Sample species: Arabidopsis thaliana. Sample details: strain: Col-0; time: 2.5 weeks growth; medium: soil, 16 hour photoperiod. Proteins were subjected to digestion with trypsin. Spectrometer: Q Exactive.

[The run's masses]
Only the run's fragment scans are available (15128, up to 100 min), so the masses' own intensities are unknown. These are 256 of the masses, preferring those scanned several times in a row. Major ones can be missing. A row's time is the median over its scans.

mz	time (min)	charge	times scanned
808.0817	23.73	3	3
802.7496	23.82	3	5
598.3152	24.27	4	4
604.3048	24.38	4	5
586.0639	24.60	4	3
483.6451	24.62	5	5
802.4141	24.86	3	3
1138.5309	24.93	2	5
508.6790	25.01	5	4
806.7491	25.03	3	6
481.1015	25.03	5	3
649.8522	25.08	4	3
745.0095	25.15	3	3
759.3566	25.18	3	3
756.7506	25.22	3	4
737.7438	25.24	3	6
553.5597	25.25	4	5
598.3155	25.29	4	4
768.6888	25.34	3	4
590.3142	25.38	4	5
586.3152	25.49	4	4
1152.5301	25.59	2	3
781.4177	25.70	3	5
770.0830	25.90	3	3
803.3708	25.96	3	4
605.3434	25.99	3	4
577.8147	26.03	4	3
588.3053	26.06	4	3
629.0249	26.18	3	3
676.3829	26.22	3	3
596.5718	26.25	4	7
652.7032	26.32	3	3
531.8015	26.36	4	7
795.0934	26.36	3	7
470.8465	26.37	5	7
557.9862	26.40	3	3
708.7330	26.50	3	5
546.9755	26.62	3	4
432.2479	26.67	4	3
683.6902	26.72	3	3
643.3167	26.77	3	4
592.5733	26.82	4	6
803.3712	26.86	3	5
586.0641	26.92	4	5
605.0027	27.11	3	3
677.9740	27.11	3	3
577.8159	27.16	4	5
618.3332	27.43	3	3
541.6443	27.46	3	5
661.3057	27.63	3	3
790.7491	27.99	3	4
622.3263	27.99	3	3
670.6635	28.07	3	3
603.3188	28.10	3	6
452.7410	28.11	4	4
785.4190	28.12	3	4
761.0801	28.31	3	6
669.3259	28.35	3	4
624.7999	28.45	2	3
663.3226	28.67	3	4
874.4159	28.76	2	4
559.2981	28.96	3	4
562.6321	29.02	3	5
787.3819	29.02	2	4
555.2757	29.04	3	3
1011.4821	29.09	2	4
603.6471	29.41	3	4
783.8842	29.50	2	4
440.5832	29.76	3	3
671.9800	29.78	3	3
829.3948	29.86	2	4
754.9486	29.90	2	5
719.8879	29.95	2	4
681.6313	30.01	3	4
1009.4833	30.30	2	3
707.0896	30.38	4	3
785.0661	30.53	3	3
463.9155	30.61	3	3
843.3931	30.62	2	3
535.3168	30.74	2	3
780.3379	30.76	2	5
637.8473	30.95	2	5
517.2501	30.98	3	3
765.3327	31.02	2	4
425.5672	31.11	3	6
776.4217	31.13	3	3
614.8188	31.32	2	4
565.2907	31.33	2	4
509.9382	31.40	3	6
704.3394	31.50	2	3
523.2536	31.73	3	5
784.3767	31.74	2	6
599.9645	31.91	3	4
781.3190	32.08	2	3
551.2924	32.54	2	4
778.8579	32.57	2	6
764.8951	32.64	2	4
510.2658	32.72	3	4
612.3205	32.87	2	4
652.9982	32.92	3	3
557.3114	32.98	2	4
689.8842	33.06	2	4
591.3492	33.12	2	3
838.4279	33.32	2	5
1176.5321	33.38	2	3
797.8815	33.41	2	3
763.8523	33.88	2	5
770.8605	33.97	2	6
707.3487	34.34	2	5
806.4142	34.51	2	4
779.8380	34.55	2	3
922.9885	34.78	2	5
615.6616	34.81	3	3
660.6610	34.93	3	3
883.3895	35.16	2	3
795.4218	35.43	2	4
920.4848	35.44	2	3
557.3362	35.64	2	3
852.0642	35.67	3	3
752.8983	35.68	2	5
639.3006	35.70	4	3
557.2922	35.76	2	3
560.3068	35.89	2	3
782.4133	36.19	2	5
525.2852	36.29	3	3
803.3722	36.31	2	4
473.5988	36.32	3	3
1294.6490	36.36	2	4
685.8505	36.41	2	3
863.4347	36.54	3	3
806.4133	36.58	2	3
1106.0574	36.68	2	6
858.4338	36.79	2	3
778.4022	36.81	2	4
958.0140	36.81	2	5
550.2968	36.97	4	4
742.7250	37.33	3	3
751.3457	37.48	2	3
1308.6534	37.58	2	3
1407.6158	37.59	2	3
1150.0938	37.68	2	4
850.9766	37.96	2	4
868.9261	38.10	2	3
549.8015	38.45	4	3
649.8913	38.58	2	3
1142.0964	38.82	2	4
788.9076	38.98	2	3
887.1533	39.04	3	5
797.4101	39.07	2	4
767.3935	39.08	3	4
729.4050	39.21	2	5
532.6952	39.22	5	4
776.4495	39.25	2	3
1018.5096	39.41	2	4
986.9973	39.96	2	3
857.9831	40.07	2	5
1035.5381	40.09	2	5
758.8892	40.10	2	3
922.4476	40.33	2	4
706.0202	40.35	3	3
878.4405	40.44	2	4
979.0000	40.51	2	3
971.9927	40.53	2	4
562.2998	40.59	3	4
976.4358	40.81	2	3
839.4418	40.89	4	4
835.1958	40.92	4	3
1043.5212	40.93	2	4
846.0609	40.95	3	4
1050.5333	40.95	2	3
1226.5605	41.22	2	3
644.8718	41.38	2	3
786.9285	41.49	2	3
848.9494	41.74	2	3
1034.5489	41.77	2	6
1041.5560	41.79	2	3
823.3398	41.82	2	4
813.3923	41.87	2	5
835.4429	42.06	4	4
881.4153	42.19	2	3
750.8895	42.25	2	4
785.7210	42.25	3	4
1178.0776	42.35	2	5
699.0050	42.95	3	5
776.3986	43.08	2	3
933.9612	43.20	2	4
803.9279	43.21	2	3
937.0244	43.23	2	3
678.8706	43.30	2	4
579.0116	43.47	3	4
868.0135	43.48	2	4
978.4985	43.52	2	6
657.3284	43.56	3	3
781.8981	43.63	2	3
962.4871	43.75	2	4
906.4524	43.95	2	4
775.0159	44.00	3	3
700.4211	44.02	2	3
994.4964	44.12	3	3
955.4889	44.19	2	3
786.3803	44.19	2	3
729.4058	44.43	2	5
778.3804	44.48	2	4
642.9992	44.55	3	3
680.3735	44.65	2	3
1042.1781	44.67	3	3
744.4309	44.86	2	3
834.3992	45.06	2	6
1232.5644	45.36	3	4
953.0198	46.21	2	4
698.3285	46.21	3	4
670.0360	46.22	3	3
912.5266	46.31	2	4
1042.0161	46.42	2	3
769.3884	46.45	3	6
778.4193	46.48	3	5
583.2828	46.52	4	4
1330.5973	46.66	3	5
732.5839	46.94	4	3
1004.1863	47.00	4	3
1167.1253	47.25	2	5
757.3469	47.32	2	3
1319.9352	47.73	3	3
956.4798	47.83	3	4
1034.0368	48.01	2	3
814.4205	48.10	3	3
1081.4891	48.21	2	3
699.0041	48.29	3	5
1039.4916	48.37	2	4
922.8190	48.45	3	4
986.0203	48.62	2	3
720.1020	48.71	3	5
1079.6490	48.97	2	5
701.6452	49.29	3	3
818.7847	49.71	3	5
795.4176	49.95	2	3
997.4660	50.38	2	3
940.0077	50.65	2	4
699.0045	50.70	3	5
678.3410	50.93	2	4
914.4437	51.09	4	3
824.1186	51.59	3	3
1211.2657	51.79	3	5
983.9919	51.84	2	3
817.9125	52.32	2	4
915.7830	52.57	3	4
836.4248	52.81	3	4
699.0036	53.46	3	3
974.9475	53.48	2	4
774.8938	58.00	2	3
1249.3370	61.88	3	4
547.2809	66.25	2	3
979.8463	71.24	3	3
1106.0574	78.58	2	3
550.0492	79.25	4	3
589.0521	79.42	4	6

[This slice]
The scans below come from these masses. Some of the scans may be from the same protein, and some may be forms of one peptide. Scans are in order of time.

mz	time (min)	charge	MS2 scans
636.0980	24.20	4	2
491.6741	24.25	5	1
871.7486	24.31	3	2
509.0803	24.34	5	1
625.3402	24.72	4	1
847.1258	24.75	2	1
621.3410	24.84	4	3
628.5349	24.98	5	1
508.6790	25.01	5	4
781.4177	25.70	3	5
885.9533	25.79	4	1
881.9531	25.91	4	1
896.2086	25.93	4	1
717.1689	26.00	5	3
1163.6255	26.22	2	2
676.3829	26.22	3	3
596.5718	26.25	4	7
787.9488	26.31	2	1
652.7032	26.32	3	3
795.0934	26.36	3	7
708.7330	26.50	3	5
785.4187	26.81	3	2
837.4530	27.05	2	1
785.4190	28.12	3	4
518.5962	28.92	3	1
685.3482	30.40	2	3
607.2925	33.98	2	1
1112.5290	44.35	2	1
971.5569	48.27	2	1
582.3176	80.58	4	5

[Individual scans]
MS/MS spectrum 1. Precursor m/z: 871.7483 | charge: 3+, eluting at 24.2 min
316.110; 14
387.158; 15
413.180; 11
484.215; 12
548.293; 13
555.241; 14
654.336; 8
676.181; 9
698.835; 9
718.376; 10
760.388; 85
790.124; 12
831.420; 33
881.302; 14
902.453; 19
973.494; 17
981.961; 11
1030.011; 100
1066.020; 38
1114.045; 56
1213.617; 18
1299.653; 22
Peak assignments: 387.16 [b4]; 548.29 [y6]; 555.24 [b6]; 698.84 [y16-H2O^2]; 760.39 [y8]; 831.42 [y9]; 902.45 [y10]; 973.49 [y11]; 1030.01 [y23^2]; 1114.05 [y25^2]; 1299.65 [y15]
Rank 1: AAEDPAPASSSSKDSPAAAAAPDGATATK
Probability: 0.90
Protein: Photosystem I reaction center subunit IV A, chloroplastic (PSAE1, Q9S831)

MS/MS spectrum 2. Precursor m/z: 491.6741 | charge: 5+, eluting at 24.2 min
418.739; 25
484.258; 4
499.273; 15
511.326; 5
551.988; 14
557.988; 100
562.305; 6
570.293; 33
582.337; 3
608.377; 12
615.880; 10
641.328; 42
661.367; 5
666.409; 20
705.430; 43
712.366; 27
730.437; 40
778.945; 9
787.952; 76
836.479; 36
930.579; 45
Peak assignments: 511.33 [y5]; 557.99 [y17^3]; 570.29 [b6]; 608.38 [y6]; 615.88 [y12^2]; 641.33 [b7]; 666.41 [y13^2]; 705.43 [y7]; 712.37 [b8]; 730.44 [y15^2]; 778.95 [y16-H2O^2]; 787.95 [y16^2]; 836.48 [y17^2]; 930.58 [y9]
Rank 1: KDSPAAAAAPDGATATKPKPPPIGPK
Probability: 0.90
Protein: Photosystem I reaction center subunit IV A, chloroplastic (PSAE1, Q9S831)

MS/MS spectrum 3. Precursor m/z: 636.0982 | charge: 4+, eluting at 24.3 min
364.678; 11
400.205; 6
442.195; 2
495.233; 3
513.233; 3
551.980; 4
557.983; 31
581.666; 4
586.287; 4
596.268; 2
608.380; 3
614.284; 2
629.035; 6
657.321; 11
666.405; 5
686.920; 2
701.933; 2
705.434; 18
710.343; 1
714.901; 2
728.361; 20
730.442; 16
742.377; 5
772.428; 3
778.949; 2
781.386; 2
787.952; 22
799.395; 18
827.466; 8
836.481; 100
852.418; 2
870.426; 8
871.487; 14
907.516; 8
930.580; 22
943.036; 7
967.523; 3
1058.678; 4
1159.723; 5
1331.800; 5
Relative to scan 2, this peptide measures about 87.03 Da heavier. Recurring here: that scan's y6, y7, y9, y13^2, y15^2, y16^2, y17^2 and y17^3. Moved by the same mass: scan 2's b6 to 657.32 (b7 here), b7 to 728.36 (b8 here), b8 to 799.40 (b9 here).
Peak assignments: 364.68 [b8^2]; 400.21 [b9^2]; 442.20 [internal-PDGAT]; 513.23 [internal-PDGATA]; 557.98 [y17^3]; 581.67 [y18^3]; 586.29 [b6]; 608.38 [y6]; 629.04 [y20^3]; 657.32 [b7]; 666.41 [y13^2]; 701.93 [y14^2]; 705.43 [y7]; 710.34 [b8-H2O]; 728.36 [b8]; 730.44 [y15^2]; 778.95 [y16-H2O^2]; 781.39 [b9-H2O]; 787.95 [y16^2]; 799.40 [b9]; 827.47 [y17-H2O^2]; 836.48 [y17^2]; 852.42 [b10-H2O]; 870.43 [b10]; 907.52 [y19^2]; 930.58 [y9]; 943.04 [y20^2]; 1058.68 [y10]; 1159.72 [y11]; 1331.80 [y13]
Rank 1: SKDSPAAAAAPDGATATKPKPPPIGPK
Probability: 0.99
Protein: Photosystem I reaction center subunit IV A, chloroplastic (PSAE1, Q9S831)

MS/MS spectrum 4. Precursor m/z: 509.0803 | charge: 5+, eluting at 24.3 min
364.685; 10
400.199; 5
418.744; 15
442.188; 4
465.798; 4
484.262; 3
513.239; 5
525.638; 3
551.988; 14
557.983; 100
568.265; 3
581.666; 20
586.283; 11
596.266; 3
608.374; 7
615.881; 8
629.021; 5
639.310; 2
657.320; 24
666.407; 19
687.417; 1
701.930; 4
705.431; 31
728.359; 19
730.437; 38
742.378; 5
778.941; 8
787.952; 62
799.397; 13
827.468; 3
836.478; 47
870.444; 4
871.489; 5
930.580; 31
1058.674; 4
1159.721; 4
Same neutral mass as scan 3, at another charge and at about the same time. Shared peaks include scan 3's y13^2, y14^2, y15^2, y16^2, y17^2, y17^3, y18^3 and y20^3.
Peak assignments: 364.69 [b8^2]; 400.20 [b9^2]; 465.80 [y9^2]; 525.64 [y16^3]; 557.98 [y17^3]; 568.27 [b6-H2O]; 581.67 [y18^3]; 586.28 [b6]; 608.37 [y6]; 615.88 [y12^2]; 629.02 [y20^3]; 639.31 [b7-H2O]; 657.32 [b7]; 666.41 [y13^2]; 701.93 [y14^2]; 705.43 [y7]; 728.36 [b8]; 730.44 [y15^2]; 778.94 [y16-H2O^2]; 787.95 [y16^2]; 799.40 [b9]; 827.47 [y17-H2O^2]; 836.48 [y17^2]; 870.44 [b10]; 930.58 [y9]; 1058.67 [y10]; 1159.72 [y11]
Rank 1: SKDSPAAAAAPDGATATKPKPPPIGPK
Probability: 0.99
Protein: Photosystem I reaction center subunit IV A, chloroplastic (PSAE1, Q9S831)

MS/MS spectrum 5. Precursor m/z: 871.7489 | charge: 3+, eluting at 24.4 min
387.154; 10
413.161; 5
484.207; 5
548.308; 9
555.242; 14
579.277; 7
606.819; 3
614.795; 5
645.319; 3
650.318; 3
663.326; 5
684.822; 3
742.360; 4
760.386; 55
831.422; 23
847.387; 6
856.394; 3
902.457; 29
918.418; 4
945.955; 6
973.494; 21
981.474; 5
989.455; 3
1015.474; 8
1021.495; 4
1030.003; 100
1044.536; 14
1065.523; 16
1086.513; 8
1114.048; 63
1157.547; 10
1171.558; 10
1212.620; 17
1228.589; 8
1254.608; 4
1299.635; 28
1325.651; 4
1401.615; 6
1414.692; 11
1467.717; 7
The same precursor as scan 1 and at about the same time. Shared peaks include scan 1's b6, y8, y9, y10, y11, y15, y23^2 and y25^2.
Peak assignments: 387.15 [b4]; 484.21 [b5]; 548.31 [y6]; 555.24 [b6]; 606.82 [y14^2]; 645.32 [y7-H2O]; 663.33 [y7]; 760.39 [y8]; 831.42 [y9]; 847.39 [b19-H2O^2]; 856.39 [b19^2]; 902.46 [y10]; 918.42 [b21-H2O^2]; 945.96 [y21^2]; 973.49 [y11]; 981.47 [y22^2]; 1021.50 [y23-NH3^2]; 1030.00 [y23^2]; 1044.54 [y12]; 1065.52 [y24^2]; 1114.05 [y25^2]; 1171.56 [y26^2]; 1212.62 [y14]; 1299.64 [y15]; 1401.62 [b15]; 1414.69 [y16]
Rank 1: AAEDPAPASSSSKDSPAAAAAPDGATATK
Probability: 0.99
Protein: Photosystem I reaction center subunit IV A, chloroplastic (PSAE1, Q9S831)

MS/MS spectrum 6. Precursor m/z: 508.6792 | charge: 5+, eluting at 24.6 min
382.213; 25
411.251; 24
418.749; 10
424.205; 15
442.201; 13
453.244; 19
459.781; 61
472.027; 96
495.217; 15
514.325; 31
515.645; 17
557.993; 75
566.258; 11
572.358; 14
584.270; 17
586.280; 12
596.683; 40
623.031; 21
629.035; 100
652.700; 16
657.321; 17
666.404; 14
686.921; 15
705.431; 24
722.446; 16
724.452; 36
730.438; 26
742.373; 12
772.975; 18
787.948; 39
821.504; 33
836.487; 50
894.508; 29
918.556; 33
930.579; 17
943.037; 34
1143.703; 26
Peak assignments: 382.21 [internal-PAAAA]; 411.25 [y7^2]; 442.20 [b5]; 453.24 [internal-PAAAAA]; 459.78 [y8^2]; 495.22 [b6-H2O]; 515.65 [y14^3]; 566.26 [b7-H2O]; 572.36 [y10^2]; 584.27 [b7]; 596.68 [y17^3]; 629.04 [y18^3]; 652.70 [y19^3]; 686.92 [y12^2]; 722.45 [y13^2]; 724.45 [y6]; 772.98 [y14^2]; 821.50 [y7]; 894.51 [y17^2]; 918.56 [y8]; 943.04 [y18^2]; 1143.70 [y10]
Rank 1: DSPAAAAAPDGATATKPKPPPIGPK[Carbamidomethyl]R
Probability: 0.35
Runners-up: anything else 0.65
Protein: Photosystem I reaction center subunit IV A, chloroplastic (PSAE1, Q9S831), if the peptide is right

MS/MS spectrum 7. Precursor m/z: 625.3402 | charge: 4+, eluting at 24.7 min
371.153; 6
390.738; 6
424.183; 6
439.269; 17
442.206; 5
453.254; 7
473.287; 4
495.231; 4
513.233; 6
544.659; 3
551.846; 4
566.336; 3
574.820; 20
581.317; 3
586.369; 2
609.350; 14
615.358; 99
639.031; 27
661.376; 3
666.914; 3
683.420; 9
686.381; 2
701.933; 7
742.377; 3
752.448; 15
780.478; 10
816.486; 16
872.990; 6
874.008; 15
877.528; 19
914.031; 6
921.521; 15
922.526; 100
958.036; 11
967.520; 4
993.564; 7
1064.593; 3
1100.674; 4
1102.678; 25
Peak assignments: 371.15 [b4]; 390.74 [y7^2]; 424.18 [b5-H2O]; 439.27 [y8^2]; 473.29 [y4]; 513.23 [b6]; 544.66 [y16^3]; 551.85 [y10^2]; 586.37 [y5]; 615.36 [y18^3]; 639.03 [y19^3]; 683.42 [y6]; 686.38 [y21^3]; 701.93 [y13^2]; 752.45 [y14^2]; 780.48 [y7]; 816.49 [y16^2]; 874.01 [y17^2]; 877.53 [y8]; 922.53 [y18^2]; 958.04 [y19^2]; 993.56 [y20^2]; 1064.59 [y22^2]; 1102.68 [y10]
Rank 1: DSPAAAAAPDGATATKPKPPPIGP[Oxidation]KR
Probability: 0.70
Runners-up: anything else 0.30
Protein: Photosystem I reaction center subunit IV A, chloroplastic (PSAE1, Q9S831), if the peptide is right

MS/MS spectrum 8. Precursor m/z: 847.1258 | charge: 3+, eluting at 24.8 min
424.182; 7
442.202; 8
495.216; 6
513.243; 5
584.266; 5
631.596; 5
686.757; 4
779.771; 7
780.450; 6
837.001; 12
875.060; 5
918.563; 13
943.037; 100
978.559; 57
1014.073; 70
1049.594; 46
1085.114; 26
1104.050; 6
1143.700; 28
Peak assignments: 424.18 [b5-H2O]; 442.20 [b5]; 495.22 [b6-H2O]; 584.27 [b7]; 779.77 [y24^3]; 837.00 [y16^2]; 918.56 [y8]; 943.04 [y18^2]; 978.56 [y19^2]; 1014.07 [y20^2]; 1049.59 [y21^2]; 1085.11 [y22^2]; 1143.70 [y10]
Rank 1: DSPAAAAAPDGATATKPKPPPIGPK[Carbamidomethyl]R
Probability: 0.35
Runners-up: anything else 0.65
Protein: Photosystem I reaction center subunit IV A, chloroplastic (PSAE1, Q9S831), if the peptide is right

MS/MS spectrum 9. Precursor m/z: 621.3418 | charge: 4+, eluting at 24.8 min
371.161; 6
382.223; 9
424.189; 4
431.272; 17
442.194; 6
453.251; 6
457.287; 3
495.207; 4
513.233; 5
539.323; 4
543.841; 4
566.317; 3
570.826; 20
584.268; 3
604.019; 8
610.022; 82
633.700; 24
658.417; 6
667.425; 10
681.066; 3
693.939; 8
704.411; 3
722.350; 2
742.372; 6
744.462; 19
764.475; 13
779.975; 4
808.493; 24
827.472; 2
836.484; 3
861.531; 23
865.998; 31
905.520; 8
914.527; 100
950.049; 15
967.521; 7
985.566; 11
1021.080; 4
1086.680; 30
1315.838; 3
Peak assignments: 371.16 [b4]; 424.19 [b5-H2O]; 431.27 [y8^2]; 442.19 [b5]; 457.29 [y4]; 513.23 [b6]; 539.32 [y16^3]; 543.84 [y10^2]; 570.83 [y24^4]; 584.27 [b7]; 610.02 [y18^3]; 633.70 [y19^3]; 658.42 [y12^2]; 667.43 [y6]; 681.07 [y21^3]; 693.94 [y13^2]; 744.46 [y14^2]; 764.48 [y7]; 779.98 [y15^2]; 808.49 [y16^2]; 861.53 [y8]; 866.00 [y17^2]; 905.52 [y18-H2O^2]; 914.53 [y18^2]; 950.05 [y19^2]; 985.57 [y20^2]; 1021.08 [y21^2]; 1086.68 [y10]; 1315.84 [y12]
Rank 1: DSPAAAAAPDGATATKPKPPPIGPKR
Probability: 0.99
Protein: Photosystem I reaction center subunit IV A, chloroplastic (PSAE1, Q9S831)

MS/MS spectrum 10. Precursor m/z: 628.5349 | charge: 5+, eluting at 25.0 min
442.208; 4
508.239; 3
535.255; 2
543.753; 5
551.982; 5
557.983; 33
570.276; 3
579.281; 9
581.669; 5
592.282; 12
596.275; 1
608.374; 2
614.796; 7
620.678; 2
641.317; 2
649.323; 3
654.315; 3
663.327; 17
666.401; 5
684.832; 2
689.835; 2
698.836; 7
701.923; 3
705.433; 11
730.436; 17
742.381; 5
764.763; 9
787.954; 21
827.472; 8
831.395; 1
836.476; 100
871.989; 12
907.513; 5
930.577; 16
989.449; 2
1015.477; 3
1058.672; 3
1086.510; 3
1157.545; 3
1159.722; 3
Relative to scan 4, this peptide measures about 597.27 Da heavier. Shared peaks include scan 4's y11, y13^2, y14^2, y15^2, y16^2, y17^2, y17^3 and y18^3. Moved by the same mass, divided by the ion's charge: scan 4's b8^2 to 663.33 (b15^2 here), b9^2 to 698.84 (b16^2 here).
Peak assignments: 508.24 [b11^2]; 557.98 [y17^3]; 581.67 [y18^3]; 592.28 [b13^2]; 608.37 [y6]; 654.32 [b15-H2O^2]; 663.33 [b15^2]; 666.40 [y13^2]; 689.84 [b16-H2O^2]; 698.84 [b16^2]; 701.92 [y14^2]; 705.43 [y7]; 730.44 [y15^2]; 787.95 [y16^2]; 827.47 [y17-H2O^2]; 831.40 [b19-H2O^2]; 836.48 [y17^2]; 871.99 [y18^2]; 907.51 [y19^2]; 930.58 [y9]; 1015.48 [b11]; 1058.67 [y10]; 1159.72 [y11]
Rank 1: PAPASSSSKDSPAAAAAPDGATATKPKPPPIGPK
Probability: 0.90
Protein: Photosystem I reaction center subunit IV A, chloroplastic (PSAE1, Q9S831)

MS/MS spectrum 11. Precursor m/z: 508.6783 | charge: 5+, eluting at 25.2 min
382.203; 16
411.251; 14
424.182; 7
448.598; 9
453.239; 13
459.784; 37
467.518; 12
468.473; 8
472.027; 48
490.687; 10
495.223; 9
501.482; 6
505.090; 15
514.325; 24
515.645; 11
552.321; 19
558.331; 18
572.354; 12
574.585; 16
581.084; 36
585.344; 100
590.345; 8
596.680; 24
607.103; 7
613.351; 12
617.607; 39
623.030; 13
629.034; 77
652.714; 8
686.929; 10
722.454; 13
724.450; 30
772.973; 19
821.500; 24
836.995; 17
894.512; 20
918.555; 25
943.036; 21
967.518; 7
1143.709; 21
Peak assignments: 411.25 [y7^2]; 424.18 [b5-H2O]; 459.78 [y8^2]; 495.22 [b6-H2O]; 515.65 [y14^3]; 558.33 [y16^3]; 572.35 [y10^2]; 596.68 [y17^3]; 629.03 [y18^3]; 652.71 [y19^3]; 686.93 [y12^2]; 722.45 [y13^2]; 724.45 [y6]; 772.97 [y14^2]; 821.50 [y7]; 837.00 [y16^2]; 894.51 [y17^2]; 918.56 [y8]; 943.04 [y18^2]; 1143.71 [y10]
Rank 1: DSPAAAAAPDGATATKPKPPPIGPK[Carbamidomethyl]R
Probability: 0.35
Runners-up: anything else 0.65
Protein: Photosystem I reaction center subunit IV A, chloroplastic (PSAE1, Q9S831), if the peptide is right

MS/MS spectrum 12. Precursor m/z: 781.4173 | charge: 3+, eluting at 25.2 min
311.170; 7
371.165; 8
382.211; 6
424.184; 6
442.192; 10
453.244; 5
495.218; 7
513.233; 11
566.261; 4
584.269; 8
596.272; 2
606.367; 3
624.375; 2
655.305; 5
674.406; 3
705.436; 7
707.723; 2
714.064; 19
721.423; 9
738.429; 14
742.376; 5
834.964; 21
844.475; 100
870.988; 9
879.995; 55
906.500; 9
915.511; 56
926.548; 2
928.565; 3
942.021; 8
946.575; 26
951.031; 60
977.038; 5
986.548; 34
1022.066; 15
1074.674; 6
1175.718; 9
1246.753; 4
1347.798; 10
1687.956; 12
Peak assignments: 311.17 [internal-PAAA]; 382.21 [internal-PAAAA]; 424.18 [b5-H2O]; 442.19 [b5]; 453.24 [internal-PAAAAA]; 495.22 [b6-H2O]; 513.23 [b6]; 566.26 [b7-H2O]; 584.27 [b7]; 624.38 [y6]; 655.31 [b8]; 674.41 [y13^2]; 714.06 [y23^3]; 721.42 [y7]; 738.43 [y15^2]; 844.48 [y17^2]; 870.99 [y18-H2O^2]; 880.00 [y18^2]; 906.50 [y19-H2O^2]; 915.51 [y19^2]; 942.02 [y20-H2O^2]; 946.58 [y9]; 951.03 [y20^2]; 986.55 [y21^2]; 1022.07 [y22^2]; 1074.67 [y10]; 1175.72 [y11]; 1246.75 [y12]; 1347.80 [y13]; 1687.96 [y17]
Rank 1: DSPAAAAAPDGATATKPKPP[Oxidation]PIGPK
Probability: 0.25
Runners-up: DSPAAAAAPDGATATKPKPPP[Oxidation]IGPK 0.25; DSPAAAAAPDGATATKPKPPPIGP[Oxidation]K 0.25; anything else 0.25
Protein: Photosystem I reaction center subunit IV A, chloroplastic (PSAE1, Q9S831), if the peptide is right

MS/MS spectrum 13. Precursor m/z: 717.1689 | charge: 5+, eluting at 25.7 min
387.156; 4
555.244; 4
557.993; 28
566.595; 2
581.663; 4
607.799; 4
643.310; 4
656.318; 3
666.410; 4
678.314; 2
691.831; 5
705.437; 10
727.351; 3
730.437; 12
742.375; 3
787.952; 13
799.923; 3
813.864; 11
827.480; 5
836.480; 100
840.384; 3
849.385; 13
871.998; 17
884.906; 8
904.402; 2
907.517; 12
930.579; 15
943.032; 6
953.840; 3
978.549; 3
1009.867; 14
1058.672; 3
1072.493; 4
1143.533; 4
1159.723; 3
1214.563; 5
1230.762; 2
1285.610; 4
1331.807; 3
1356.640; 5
Peak assignments: 387.16 [b4]; 555.24 [b6]; 557.99 [y17^3]; 581.66 [y18^3]; 666.41 [y13^2]; 705.44 [y7]; 730.44 [y15^2]; 787.95 [y16^2]; 813.86 [b17^2]; 827.48 [y17-H2O^2]; 836.48 [y17^2]; 840.38 [b18-H2O^2]; 849.39 [b18^2]; 872.00 [y18^2]; 884.91 [b19^2]; 907.52 [y19^2]; 930.58 [y9]; 943.03 [y20^2]; 953.84 [y30^3]; 978.55 [y21^2]; 1009.87 [y32^3]; 1058.67 [y10]; 1159.72 [y11]; 1230.76 [y12]; 1331.81 [y13]
Rank 1: AAEDPAPASSSSK[Carbamidomethyl]DSPAAAAAPDGATATKPKPPPIGPK
Probability: 0.30
Runners-up: anything else 0.70
Protein: Photosystem I reaction center subunit IV A, chloroplastic (PSAE1, Q9S831), if the peptide is right

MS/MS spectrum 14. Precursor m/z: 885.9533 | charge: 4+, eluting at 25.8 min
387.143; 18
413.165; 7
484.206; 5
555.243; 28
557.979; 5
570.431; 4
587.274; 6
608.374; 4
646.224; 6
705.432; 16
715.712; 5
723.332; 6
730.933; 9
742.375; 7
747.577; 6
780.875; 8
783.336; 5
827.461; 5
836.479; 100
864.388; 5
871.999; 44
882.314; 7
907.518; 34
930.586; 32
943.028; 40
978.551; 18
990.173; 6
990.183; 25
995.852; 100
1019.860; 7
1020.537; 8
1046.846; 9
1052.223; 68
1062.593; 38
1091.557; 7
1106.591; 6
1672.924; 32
Peak assignments: nothing assigned
Rank 1: unidentified

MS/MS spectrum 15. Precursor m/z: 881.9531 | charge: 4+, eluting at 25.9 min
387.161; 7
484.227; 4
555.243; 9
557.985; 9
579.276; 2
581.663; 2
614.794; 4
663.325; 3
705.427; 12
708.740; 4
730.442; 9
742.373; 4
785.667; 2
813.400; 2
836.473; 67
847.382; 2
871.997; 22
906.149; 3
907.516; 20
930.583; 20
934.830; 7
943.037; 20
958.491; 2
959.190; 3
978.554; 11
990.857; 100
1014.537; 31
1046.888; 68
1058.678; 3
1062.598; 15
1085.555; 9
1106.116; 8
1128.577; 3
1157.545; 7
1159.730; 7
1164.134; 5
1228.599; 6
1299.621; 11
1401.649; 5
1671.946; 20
Compared with scan 10, this peptide measures about 386.15 Da heavier. Recurring here: that scan's y10, y11, y15^2, y17^2, y17^3, y18^2, y18^3 and y19^2.
Peak assignments: 555.24 [b6]; 557.99 [y17^3]; 581.66 [y18^3]; 705.43 [y7]; 708.74 [y23^3]; 730.44 [y15^2]; 836.47 [y17^2]; 847.38 [b19-H2O^2]; 872.00 [y18^2]; 907.52 [y19^2]; 930.58 [y9]; 934.83 [y30^3]; 943.04 [y20^2]; 978.55 [y21^2]; 990.86 [y32^3]; 1014.54 [y33^3]; 1046.89 [y34^3]; 1058.68 [y10]; 1062.60 [y23^2]; 1106.12 [y24^2]; 1159.73 [y11]; 1671.95 [y17]
Rank 1: AAEDPAPASSSSKDSPAAAAAPDGATATKPKPPPIGPK
Probability: 0.90
Protein: Photosystem I reaction center subunit IV A, chloroplastic (PSAE1, Q9S831)

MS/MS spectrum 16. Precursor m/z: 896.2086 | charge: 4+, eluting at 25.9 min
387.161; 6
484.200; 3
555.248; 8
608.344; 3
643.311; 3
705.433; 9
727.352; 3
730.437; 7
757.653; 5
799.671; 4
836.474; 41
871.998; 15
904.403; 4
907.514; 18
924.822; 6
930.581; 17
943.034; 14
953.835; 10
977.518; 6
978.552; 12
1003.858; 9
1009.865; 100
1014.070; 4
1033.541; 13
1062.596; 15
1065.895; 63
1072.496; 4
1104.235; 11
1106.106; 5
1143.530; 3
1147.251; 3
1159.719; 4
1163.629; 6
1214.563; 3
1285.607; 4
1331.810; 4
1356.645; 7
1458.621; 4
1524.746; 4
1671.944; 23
Relative to scan 15, the neutral mass is about 57.02 Da heavier. Shared peaks include scan 15's y17, y17^2, y18^2, y19^2, y20^2, y21^2, y23^2 and y24^2. Shifted by that mass, divided by the ion's charge: that scan's y30^3 to 953.84, y32^3 to 1009.87, y33^3 to 1033.54, y34^3 to 1065.90.
Peak assignments: 484.20 [b5]; 555.25 [b6]; 705.43 [y7]; 730.44 [y15^2]; 836.47 [y17^2]; 872.00 [y18^2]; 907.51 [y19^2]; 924.82 [y29^3]; 930.58 [y9]; 943.03 [y20^2]; 953.84 [y30^3]; 977.52 [y31^3]; 978.55 [y21^2]; 1009.87 [y32^3]; 1014.07 [y22^2]; 1033.54 [y33^3]; 1062.60 [y23^2]; 1065.90 [y34^3]; 1104.24 [y35^3]; 1106.11 [y24^2]; 1147.25 [y36^3]; 1159.72 [y11]; 1163.63 [y25^2]; 1331.81 [y13]; 1458.62 [b15]; 1671.94 [y17]
Rank 1: AAEDPAPASSSSK[Carbamidomethyl]DSPAAAAAPDGATATKPKPPPIGPK
Probability: 0.65
Runners-up: anything else 0.35
Protein: Photosystem I reaction center subunit IV A, chloroplastic (PSAE1, Q9S831), if the peptide is right

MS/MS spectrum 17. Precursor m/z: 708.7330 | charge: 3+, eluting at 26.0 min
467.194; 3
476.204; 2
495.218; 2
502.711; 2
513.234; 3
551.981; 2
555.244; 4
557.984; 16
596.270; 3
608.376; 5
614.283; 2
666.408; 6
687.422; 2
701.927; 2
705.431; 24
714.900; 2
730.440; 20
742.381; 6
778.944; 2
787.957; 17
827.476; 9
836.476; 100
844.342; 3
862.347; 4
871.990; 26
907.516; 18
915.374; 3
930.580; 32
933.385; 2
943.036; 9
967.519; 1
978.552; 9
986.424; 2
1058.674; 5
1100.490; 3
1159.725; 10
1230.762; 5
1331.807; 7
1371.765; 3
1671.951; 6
Compared with scan 2, the neutral mass is about 330.16 Da lighter. The peaks in common include scan 2's y6, y7, y9, y13^2, y15^2, y16^2 and y17^2.
Peak assignments: 513.23 [internal-PDGATA]; 608.38 [y6]; 666.41 [y13^2]; 701.93 [y14^2]; 705.43 [y7]; 730.44 [y15^2]; 778.94 [y16-H2O^2]; 787.96 [y16^2]; 827.48 [y17-H2O^2]; 836.48 [y17^2]; 871.99 [y18^2]; 907.52 [y19^2]; 930.58 [y9]; 943.04 [y20^2]; 978.55 [y21^2]; 1058.67 [y10]; 1159.73 [y11]; 1230.76 [y12]; 1331.81 [y13]; 1671.95 [y17]
Rank 1: PAAAAAPDGATATKPKPPPIGPK
Probability: 0.98
Protein: Photosystem I reaction center subunit IV A, chloroplastic (PSAE1, Q9S831)

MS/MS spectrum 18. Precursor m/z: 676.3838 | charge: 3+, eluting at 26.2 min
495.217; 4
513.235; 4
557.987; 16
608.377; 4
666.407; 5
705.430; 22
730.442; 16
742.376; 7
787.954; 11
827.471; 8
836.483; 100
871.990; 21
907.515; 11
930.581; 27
Relative to scan 17, this peptide measures about 97.05 Da lighter. Shared peaks include that scan's y7, y9, y13^2, y15^2, y16^2, y17^2, y18^2 and y19^2.
Peak assignments: 513.24 [internal-PDGATA]; 608.38 [y6]; 666.41 [y13^2]; 705.43 [y7]; 730.44 [y15^2]; 787.95 [y16^2]; 827.47 [y17-H2O^2]; 836.48 [y17^2]; 871.99 [y18^2]; 907.52 [y19^2]; 930.58 [y9]
Rank 1: AAAAAPDGATATKPKPPPIGPK
Probability: 0.90
Protein: Photosystem I reaction center subunit IV A, chloroplastic (PSAE1, Q9S831)

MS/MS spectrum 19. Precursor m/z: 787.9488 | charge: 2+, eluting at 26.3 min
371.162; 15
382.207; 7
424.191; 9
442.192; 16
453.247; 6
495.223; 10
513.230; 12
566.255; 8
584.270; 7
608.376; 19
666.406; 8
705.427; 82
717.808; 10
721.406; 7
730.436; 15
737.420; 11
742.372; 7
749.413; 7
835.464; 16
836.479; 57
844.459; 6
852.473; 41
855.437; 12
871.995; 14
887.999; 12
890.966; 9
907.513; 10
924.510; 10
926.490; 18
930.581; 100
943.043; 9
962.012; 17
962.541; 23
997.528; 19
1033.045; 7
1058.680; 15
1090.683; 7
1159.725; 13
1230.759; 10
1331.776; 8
Against scan 18, this peptide measures about 452.25 Da lighter. The peaks in common include scan 18's y6, y7, y9, y13^2 and y15^2.
Peak assignments: 608.38 [y6]; 666.41 [y13^2]; 705.43 [y7]; 730.44 [y15^2]; 742.37 [b8]; 852.47 [b9-H2O]; 930.58 [y9]; 1058.68 [y10]; 1159.73 [y11]; 1230.76 [y12]
Rank 1: DGATATKPKPPPIGPK
Probability: 0.99
Protein: Photosystem I reaction center subunit IV A, chloroplastic (PSAE1, Q9S831)

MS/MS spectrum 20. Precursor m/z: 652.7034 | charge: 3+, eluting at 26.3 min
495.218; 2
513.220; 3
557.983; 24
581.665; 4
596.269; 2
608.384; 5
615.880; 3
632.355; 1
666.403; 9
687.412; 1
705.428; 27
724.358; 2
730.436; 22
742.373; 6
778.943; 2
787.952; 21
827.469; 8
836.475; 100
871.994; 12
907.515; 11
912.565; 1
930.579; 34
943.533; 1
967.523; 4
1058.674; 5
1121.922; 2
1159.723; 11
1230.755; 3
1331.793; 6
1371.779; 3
Compared with scan 18, the neutral mass is about 71.04 Da lighter. Recurring here: scan 18's y7, y9, y13^2, y15^2, y16^2, y17^2, y18^2 and y19^2.
Peak assignments: 581.67 [y18^3]; 608.38 [y6]; 615.88 [y12^2]; 666.40 [y13^2]; 705.43 [y7]; 730.44 [y15^2]; 778.94 [y16-H2O^2]; 787.95 [y16^2]; 827.47 [y17-H2O^2]; 836.48 [y17^2]; 871.99 [y18^2]; 907.52 [y19^2]; 930.58 [y9]; 1058.67 [y10]; 1159.72 [y11]; 1230.76 [y12]; 1331.79 [y13]
Rank 1: AAAAPDGATATKPKPPPIGPK
Probability: 0.99
Protein: Photosystem I reaction center subunit IV A, chloroplastic (PSAE1, Q9S831)

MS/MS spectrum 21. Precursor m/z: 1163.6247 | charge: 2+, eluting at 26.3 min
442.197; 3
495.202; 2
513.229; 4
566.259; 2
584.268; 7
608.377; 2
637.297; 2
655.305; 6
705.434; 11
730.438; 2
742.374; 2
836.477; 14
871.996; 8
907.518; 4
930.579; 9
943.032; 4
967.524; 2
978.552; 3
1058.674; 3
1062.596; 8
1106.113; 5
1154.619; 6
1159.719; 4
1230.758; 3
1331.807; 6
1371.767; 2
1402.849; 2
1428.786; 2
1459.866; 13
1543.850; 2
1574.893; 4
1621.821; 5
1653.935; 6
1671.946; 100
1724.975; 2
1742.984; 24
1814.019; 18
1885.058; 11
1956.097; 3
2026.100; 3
Against scan 2, this peptide measures about 128.10 Da lighter. Recurring here: that scan's y6, y7, y9, y15^2 and y17^2. Moved by the same mass: scan 2's b6 to 442.20 (b5 here), b7 to 513.23 (b6 here), b8 to 584.27 (b7 here).
Peak assignments: 442.20 [b5]; 513.23 [b6]; 566.26 [b7-H2O]; 584.27 [b7]; 608.38 [y6]; 637.30 [b8-H2O]; 655.31 [b8]; 705.43 [y7]; 730.44 [y15^2]; 836.48 [y17^2]; 872.00 [y18^2]; 907.52 [y19^2]; 930.58 [y9]; 943.03 [y20^2]; 978.55 [y21^2]; 1058.67 [y10]; 1062.60 [y23^2]; 1106.11 [y24^2]; 1154.62 [prec-H2O^2]; 1159.72 [y11]; 1230.76 [y12]; 1331.81 [y13]; 1402.85 [y14]; 1459.87 [y15]; 1574.89 [y16]; 1621.82 [b18]; 1653.94 [y17-H2O]; 1671.95 [y17]; 1724.98 [y18-H2O]; 1742.98 [y18]; 1814.02 [y19]; 1885.06 [y20]; 1956.10 [y21]
Rank 1: DSPAAAAAPDGATATKPKPPPIGPK
Probability: 0.99
Protein: Photosystem I reaction center subunit IV A, chloroplastic (PSAE1, Q9S831)

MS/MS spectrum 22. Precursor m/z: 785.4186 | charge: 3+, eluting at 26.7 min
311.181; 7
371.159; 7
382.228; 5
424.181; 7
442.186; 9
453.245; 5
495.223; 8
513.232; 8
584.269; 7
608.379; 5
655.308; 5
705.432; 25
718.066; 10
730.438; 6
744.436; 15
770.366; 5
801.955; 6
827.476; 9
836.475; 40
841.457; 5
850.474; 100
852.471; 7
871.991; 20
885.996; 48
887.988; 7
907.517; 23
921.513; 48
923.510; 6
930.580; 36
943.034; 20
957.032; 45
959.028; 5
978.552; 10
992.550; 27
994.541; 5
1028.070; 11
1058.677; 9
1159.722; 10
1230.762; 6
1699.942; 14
Against scan 21, the neutral mass is about 28.00 Da heavier. The peaks in common include that scan's b7, b8, y6, y7, y9, y10, y11 and y12. Moved by the same mass, divided by the ion's charge: that scan's y15^2 to 744.44, y17 to 1699.94, y17^2 to 850.47, y18^2 to 886.00, y19^2 to 921.51.
Peak assignments: 371.16 [b4]; 424.18 [b5-H2O]; 453.25 [internal-PAAAAA]; 495.22 [b6-H2O]; 513.23 [b6]; 584.27 [b7]; 608.38 [y6]; 655.31 [b8]; 705.43 [y7]; 718.07 [y23^3]; 744.44 [y15^2]; 801.96 [y16^2]; 850.47 [y17^2]; 886.00 [y18^2]; 921.51 [y19^2]; 930.58 [y9]; 957.03 [y20^2]; 992.55 [y21^2]; 1028.07 [y22^2]; 1058.68 [y10]; 1159.72 [y11]; 1230.76 [y12]; 1699.94 [y17]
Rank 1: DSPAAAAAPDGAT[Formyl]ATKPKPPPIGPK
Probability: 0.85
Runners-up: anything else 0.15
Protein: Photosystem I reaction center subunit IV A, chloroplastic (PSAE1, Q9S831)

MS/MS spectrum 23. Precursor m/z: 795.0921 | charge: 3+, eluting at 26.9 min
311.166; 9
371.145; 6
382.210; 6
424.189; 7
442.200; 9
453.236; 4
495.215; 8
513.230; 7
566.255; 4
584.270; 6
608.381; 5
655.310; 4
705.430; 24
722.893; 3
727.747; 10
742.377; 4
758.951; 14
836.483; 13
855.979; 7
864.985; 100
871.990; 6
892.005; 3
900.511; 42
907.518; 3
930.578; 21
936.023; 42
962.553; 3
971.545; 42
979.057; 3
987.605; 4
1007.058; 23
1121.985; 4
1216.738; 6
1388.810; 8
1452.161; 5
Peak assignments: 382.21 [internal-PAAAA]; 424.19 [b5-H2O]; 442.20 [b5]; 495.22 [b6-H2O]; 513.23 [b6]; 566.26 [b7-H2O]; 584.27 [b7]; 608.38 [y6]; 655.31 [b8]; 705.43 [y7]; 758.95 [y15^2]; 855.98 [y17-H2O^2]; 864.99 [y17^2]; 892.01 [y18-NH3^2]; 900.51 [y18^2]; 930.58 [y9]; 936.02 [y19^2]; 962.55 [y20-H2O^2]; 971.55 [y20^2]; 1007.06 [y21^2]; 1216.74 [y11]; 1388.81 [y13]
Rank 1: DSPAAAAAPDGATATK[Carbamidomethyl]PKPPPIGPK
Probability: 0.30
Runners-up: DSPAAAAAPDGATATKPK[Carbamidomethyl]PPPIGPK 0.05; anything else 0.65
Protein: Photosystem I reaction center subunit IV A, chloroplastic (PSAE1, Q9S831), if the peptide is right

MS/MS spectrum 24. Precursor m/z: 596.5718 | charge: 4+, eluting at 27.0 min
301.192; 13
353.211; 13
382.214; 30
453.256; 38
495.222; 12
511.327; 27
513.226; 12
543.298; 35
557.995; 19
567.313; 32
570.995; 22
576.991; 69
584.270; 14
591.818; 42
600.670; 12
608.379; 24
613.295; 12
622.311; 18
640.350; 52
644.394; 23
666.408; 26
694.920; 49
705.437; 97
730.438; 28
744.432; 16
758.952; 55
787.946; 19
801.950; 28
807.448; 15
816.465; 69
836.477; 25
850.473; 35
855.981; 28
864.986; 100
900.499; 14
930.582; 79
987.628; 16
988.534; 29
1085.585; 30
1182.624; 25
Relative to scan 21, this peptide measures about 57.02 Da heavier. Recurring here: that scan's b6, b7, y6, y7 and y9. Moved by the same mass, divided by the ion's charge: that scan's y15^2 to 758.95, y17^2 to 864.99, y18^2 to 900.50.
Peak assignments: 301.19 [y3]; 495.22 [b6-H2O]; 511.33 [y5]; 513.23 [b6]; 576.99 [y17^3]; 584.27 [b7]; 600.67 [y18^3]; 608.38 [y6]; 644.39 [y12^2]; 694.92 [y13^2]; 705.44 [y7]; 730.44 [y14^2]; 758.95 [y15^2]; 807.45 [y16-H2O^2]; 816.47 [y16^2]; 855.98 [y17-H2O^2]; 864.99 [y17^2]; 900.50 [y18^2]; 930.58 [y9]
Rank 1: DSPAAAAAPDGATATK[Carbamidomethyl]PKPPPIGPK
Probability: 0.70
Runners-up: anything else 0.30
Protein: Photosystem I reaction center subunit IV A, chloroplastic (PSAE1, Q9S831), if the peptide is right

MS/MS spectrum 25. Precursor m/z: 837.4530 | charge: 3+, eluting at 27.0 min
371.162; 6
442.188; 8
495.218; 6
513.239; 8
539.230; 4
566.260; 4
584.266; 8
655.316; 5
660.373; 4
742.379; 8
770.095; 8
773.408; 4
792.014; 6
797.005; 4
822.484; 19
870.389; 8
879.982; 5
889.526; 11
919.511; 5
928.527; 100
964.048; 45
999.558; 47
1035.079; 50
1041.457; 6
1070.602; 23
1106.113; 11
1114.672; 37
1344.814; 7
Peak assignments: 371.16 [b4]; 442.19 [b5]; 495.22 [b6-H2O]; 513.24 [b6]; 566.26 [b7-H2O]; 584.27 [b7]; 655.32 [b8]; 770.10 [y24^3]; 822.48 [y16^2]; 879.98 [y17^2]; 889.53 [y8]; 919.51 [y18-H2O^2]; 928.53 [y18^2]; 964.05 [y19^2]; 999.56 [y20^2]; 1035.08 [y21^2]; 1070.60 [y22^2]; 1106.11 [y23^2]; 1114.67 [y10]
Rank 1: DSPAAAAAPDGATATKPKPPPIGPK[Formyl]R
Probability: 0.30
Runners-up: anything else 0.70
Protein: Photosystem I reaction center subunit IV A, chloroplastic (PSAE1, Q9S831), if the peptide is right

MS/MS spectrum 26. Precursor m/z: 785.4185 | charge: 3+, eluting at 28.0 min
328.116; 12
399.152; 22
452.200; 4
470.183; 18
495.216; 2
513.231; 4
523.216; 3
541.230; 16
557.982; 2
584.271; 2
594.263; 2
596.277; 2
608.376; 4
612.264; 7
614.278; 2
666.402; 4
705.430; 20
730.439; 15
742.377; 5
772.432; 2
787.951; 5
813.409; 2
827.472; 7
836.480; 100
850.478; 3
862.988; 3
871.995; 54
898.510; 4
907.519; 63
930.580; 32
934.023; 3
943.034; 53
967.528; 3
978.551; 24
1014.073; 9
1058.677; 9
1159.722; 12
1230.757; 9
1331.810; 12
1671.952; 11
Same precursor as scan 22. A modification may sit on another residue here, which would move the fragments between the two sites. Shared peaks include scan 22's y6, y7, y9, y10, y11 and y12.
Peak assignments: 328.12 [b3]; 399.15 [b4]; 470.18 [b5]; 513.23 [a6]; 523.22 [b6-H2O]; 541.23 [b6]; 584.27 [a7]; 594.26 [b7-H2O]; 608.38 [y6]; 612.26 [b7]; 666.40 [y13^2]; 705.43 [y7]; 730.44 [y15^2]; 787.95 [y16^2]; 827.47 [y17-H2O^2]; 836.48 [y17^2]; 862.99 [y18-H2O^2]; 872.00 [y18^2]; 898.51 [y19-H2O^2]; 907.52 [y19^2]; 930.58 [y9]; 934.02 [y20-H2O^2]; 943.03 [y20^2]; 978.55 [y21^2]; 1014.07 [y22^2]; 1058.68 [y10]; 1159.72 [y11]; 1230.76 [y12]; 1331.81 [y13]; 1671.95 [y17]
Rank 1: [Formyl]-DSPAAAAAPDGATATKPKPPPIGPK
Probability: 0.60
Runners-up: DS[Formyl]PAAAAAPDGATATKPKPPPIGPK 0.25; anything else 0.15
Protein: Photosystem I reaction center subunit IV A, chloroplastic (PSAE1, Q9S831)

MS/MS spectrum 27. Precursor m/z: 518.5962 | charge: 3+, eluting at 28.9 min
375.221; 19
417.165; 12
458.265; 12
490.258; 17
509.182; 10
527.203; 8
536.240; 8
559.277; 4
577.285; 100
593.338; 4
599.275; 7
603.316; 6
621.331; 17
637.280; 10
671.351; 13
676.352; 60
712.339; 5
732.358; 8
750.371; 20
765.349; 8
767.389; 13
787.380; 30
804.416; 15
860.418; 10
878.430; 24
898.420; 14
Peak assignments: 375.22 [y3]; 417.17 [internal-VSDD]; 458.27 [b4]; 490.26 [y4]; 559.28 [y5-H2O]; 577.29 [y5]; 603.32 [b5-H2O]; 621.33 [b5]; 676.35 [y6]; 712.34 [y12-NH3^2]; 732.36 [b6-H2O]; 750.37 [b6]; 787.38 [y7-NH3]; 804.42 [y7]; 860.42 [b7-H2O]; 878.43 [b7]
Rank 1: LKTDYEQVSDDIK
Probability: 0.99
Protein: H/ACA ribonucleoprotein complex subunit 2-like protein (At5g08180, Q9LEY9)

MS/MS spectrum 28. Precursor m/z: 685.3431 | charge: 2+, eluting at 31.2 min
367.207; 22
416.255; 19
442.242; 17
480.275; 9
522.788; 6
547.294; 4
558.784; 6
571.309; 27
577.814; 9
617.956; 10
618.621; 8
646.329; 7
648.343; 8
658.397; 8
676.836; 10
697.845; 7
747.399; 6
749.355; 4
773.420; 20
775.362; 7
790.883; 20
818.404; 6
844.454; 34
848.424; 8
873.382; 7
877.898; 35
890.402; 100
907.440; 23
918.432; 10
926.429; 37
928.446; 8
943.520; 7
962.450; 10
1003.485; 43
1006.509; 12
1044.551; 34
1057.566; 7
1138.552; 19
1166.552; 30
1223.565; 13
Peak assignments: 442.24 [b4]; 480.28 [y4]; 646.33 [b6]; 676.84 [prec-NH3^2]; 775.36 [b7]; 873.38 [b8-NH3]; 890.40 [b8]; 928.45 [y8]; 1003.49 [b9]; 1138.55 [a10]; 1166.55 [b10]; 1223.57 [b11]
Rank 1: RVADGFEDIYGK
Probability: 0.95
Protein: DUF6737 domain-containing protein (C24_LOCUS16941, A0A5S9XPA5)

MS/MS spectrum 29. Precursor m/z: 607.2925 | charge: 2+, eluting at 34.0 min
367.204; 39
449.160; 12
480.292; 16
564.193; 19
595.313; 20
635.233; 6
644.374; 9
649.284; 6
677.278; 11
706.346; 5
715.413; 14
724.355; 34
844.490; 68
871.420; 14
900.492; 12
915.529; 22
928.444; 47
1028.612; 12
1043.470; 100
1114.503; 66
Peak assignments: 367.20 [y3]; 595.31 [y5]; 706.35 [y6-H2O]; 724.36 [y6]; 871.42 [y7]; 928.44 [y8]; 1043.47 [y9]; 1114.50 [y10]
Rank 1: VADGFEDIYGK
Probability: 0.99
Protein: DUF6737 domain-containing protein (C24_LOCUS16941, A0A5S9XPA5)

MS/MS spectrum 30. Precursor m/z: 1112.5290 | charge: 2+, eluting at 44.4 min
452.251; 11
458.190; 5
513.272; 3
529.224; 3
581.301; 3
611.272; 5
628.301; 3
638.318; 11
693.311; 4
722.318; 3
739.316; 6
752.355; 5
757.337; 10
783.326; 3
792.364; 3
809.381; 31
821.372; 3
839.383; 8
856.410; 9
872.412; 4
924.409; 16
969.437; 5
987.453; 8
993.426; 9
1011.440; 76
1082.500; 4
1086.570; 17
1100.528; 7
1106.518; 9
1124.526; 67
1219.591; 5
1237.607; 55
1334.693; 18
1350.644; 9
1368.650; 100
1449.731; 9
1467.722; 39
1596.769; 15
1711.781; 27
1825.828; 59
Peak assignments: 452.25 [y4]; 458.19 [internal-NDEV]; 513.27 [b5]; 581.30 [y5]; 611.27 [b6-NH3]; 628.30 [b6]; 638.32 [y6]; 739.32 [b7-H2O]; 752.36 [y7]; 757.34 [b7]; 792.36 [y8-NH3]; 809.38 [y8]; 839.38 [b8-NH3]; 856.41 [b8]; 924.41 [y9]; 969.44 [b9-H2O]; 987.45 [b9]; 993.43 [y10-H2O]; 1011.44 [y10]; 1100.53 [b10]; 1106.52 [y11-H2O]; 1124.53 [y11]; 1219.59 [y12-H2O]; 1237.61 [y12]; 1350.64 [y13-H2O]; 1368.65 [y13]; 1449.73 [y14-H2O]; 1467.72 [y14]; 1596.77 [y15]; 1711.78 [y16]; 1825.83 [y17]
Rank 1: DLGINDEVMLLSDGNGEFTGK
Probability: 0.99
Protein: Peroxiredoxin-2E, chloroplastic (PRXIIE, Q949U7)

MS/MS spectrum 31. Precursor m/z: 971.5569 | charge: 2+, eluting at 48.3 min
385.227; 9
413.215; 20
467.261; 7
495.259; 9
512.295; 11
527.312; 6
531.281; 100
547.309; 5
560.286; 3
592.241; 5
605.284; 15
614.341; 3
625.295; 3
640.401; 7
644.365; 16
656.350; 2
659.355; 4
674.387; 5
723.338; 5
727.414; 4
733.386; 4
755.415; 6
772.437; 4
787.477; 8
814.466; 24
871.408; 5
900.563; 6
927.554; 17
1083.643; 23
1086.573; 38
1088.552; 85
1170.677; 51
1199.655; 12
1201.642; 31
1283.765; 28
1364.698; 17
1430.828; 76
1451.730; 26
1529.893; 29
Peak assignments: 413.22 [b4]; 495.26 [b5-NH3]; 531.28 [y5]; 644.37 [y6]; 659.36 [b6]; 755.42 [b7-NH3]; 772.44 [b7]; 814.47 [y8]; 927.55 [y9]; 1083.64 [y11]; 1170.68 [y12]; 1283.77 [y13]; 1430.83 [y14]; 1529.89 [y15]
Rank 1: ANNLVFLSGVLGLIPETGK
Probability: 0.99
Protein: Reactive Intermediate Deaminase A, chloroplastic (RIDA, Q94JQ4)

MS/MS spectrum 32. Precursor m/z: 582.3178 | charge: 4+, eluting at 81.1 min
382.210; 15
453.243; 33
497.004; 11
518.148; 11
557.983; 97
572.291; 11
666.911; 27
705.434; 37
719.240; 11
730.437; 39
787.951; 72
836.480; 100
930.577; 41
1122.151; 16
Same neutral mass as scan 21, at another charge, but 55 min later. The peaks in common include that scan's y7, y9, y15^2 and y17^2.
Peak assignments: 382.21 [internal-PAAAA]; 557.98 [y17^3]; 705.43 [y7]; 730.44 [y15^2]; 787.95 [y16^2]; 836.48 [y17^2]; 930.58 [y9]
Rank 1: DSPAAAAAPDGATATKPKPPPIGPK
Probability: 0.60
Runners-up: anything else 0.40
Protein: Photosystem I reaction center subunit IV A, chloroplastic (PSAE1, Q9S831), if the peptide is right

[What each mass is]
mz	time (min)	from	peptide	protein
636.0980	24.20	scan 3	SKDSPAAAAAPDGATATKPKPPPIGPK	PSAE1
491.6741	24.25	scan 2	KDSPAAAAAPDGATATKPKPPPIGPK	PSAE1
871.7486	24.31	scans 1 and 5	AAEDPAPASSSSKDSPAAAAAPDGATATK	PSAE1
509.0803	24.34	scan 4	SKDSPAAAAAPDGATATKPKPPPIGPK	PSAE1
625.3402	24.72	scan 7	DSPAAAAAPDGATATKPKPPPIGP[Oxidation]KR (uncertain)	PSAE1, if the peptide is right
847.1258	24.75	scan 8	DSPAAAAAPDGATATKPKPPPIGPK[Carbamidomethyl]R (only a guess)	PSAE1, if the peptide is right
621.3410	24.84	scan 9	DSPAAAAAPDGATATKPKPPPIGPKR	PSAE1
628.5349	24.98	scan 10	PAPASSSSKDSPAAAAAPDGATATKPKPPPIGPK	PSAE1
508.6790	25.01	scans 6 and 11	DSPAAAAAPDGATATKPKPPPIGPK[Carbamidomethyl]R (only a guess)	PSAE1, if the peptide is right
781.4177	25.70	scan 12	DSPAAAAAPDGATATKPKPP[Oxidation]PIGPK (only a guess)	PSAE1, if the peptide is right
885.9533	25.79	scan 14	unknown	-
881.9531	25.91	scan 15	AAEDPAPASSSSKDSPAAAAAPDGATATKPKPPPIGPK	PSAE1
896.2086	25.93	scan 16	AAEDPAPASSSSK[Carbamidomethyl]DSPAAAAAPDGATATKPKPPPIGPK (uncertain)	PSAE1, if the peptide is right
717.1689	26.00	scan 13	AAEDPAPASSSSK[Carbamidomethyl]DSPAAAAAPDGATATKPKPPPIGPK (only a guess)	PSAE1, if the peptide is right
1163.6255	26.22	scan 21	DSPAAAAAPDGATATKPKPPPIGPK	PSAE1
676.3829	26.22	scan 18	AAAAAPDGATATKPKPPPIGPK	PSAE1
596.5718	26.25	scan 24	DSPAAAAAPDGATATK[Carbamidomethyl]PKPPPIGPK (uncertain)	PSAE1, if the peptide is right
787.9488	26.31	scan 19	DGATATKPKPPPIGPK	PSAE1
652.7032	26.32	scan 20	AAAAPDGATATKPKPPPIGPK	PSAE1
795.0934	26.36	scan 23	DSPAAAAAPDGATATK[Carbamidomethyl]PKPPPIGPK (only a guess)	PSAE1, if the peptide is right
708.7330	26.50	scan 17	PAAAAAPDGATATKPKPPPIGPK	PSAE1
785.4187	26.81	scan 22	DSPAAAAAPDGAT[Formyl]ATKPKPPPIGPK	PSAE1
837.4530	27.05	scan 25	DSPAAAAAPDGATATKPKPPPIGPK[Formyl]R (only a guess)	PSAE1, if the peptide is right
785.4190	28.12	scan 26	[Formyl]-DSPAAAAAPDGATATKPKPPPIGPK (site uncertain)	PSAE1
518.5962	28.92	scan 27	LKTDYEQVSDDIK	At5g08180
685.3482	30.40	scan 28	RVADGFEDIYGK	DUF6737 domain-containing protein (A0A5S9XPA5)
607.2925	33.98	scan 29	VADGFEDIYGK	DUF6737 domain-containing protein (A0A5S9XPA5)
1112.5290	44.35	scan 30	DLGINDEVMLLSDGNGEFTGK	PRXIIE
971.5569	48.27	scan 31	ANNLVFLSGVLGLIPETGK	RIDA
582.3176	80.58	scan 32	DSPAAAAAPDGATATKPKPPPIGPK (uncertain)	PSAE1, if the peptide is right

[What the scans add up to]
- Scans 1, 2, 3, 4, 5, 9, 10, 15, 17, 18, 19, 20, 21, 22 and 26: 11 peptides of Photosystem I reaction center subunit IV A, chloroplastic (PSAE1, Q9S831). These scans cover residues 45-83 of its 143 residues. Scans 6, 7, 8, 11, 12, 13, 16, 23, 24, 25 and 32 may belong here too.
- Scans 28 and 29: 2 peptides of DUF6737 domain-containing protein (C24_LOCUS16941, A0A5S9XPA5). These scans cover residues 150-161 of its 165 residues.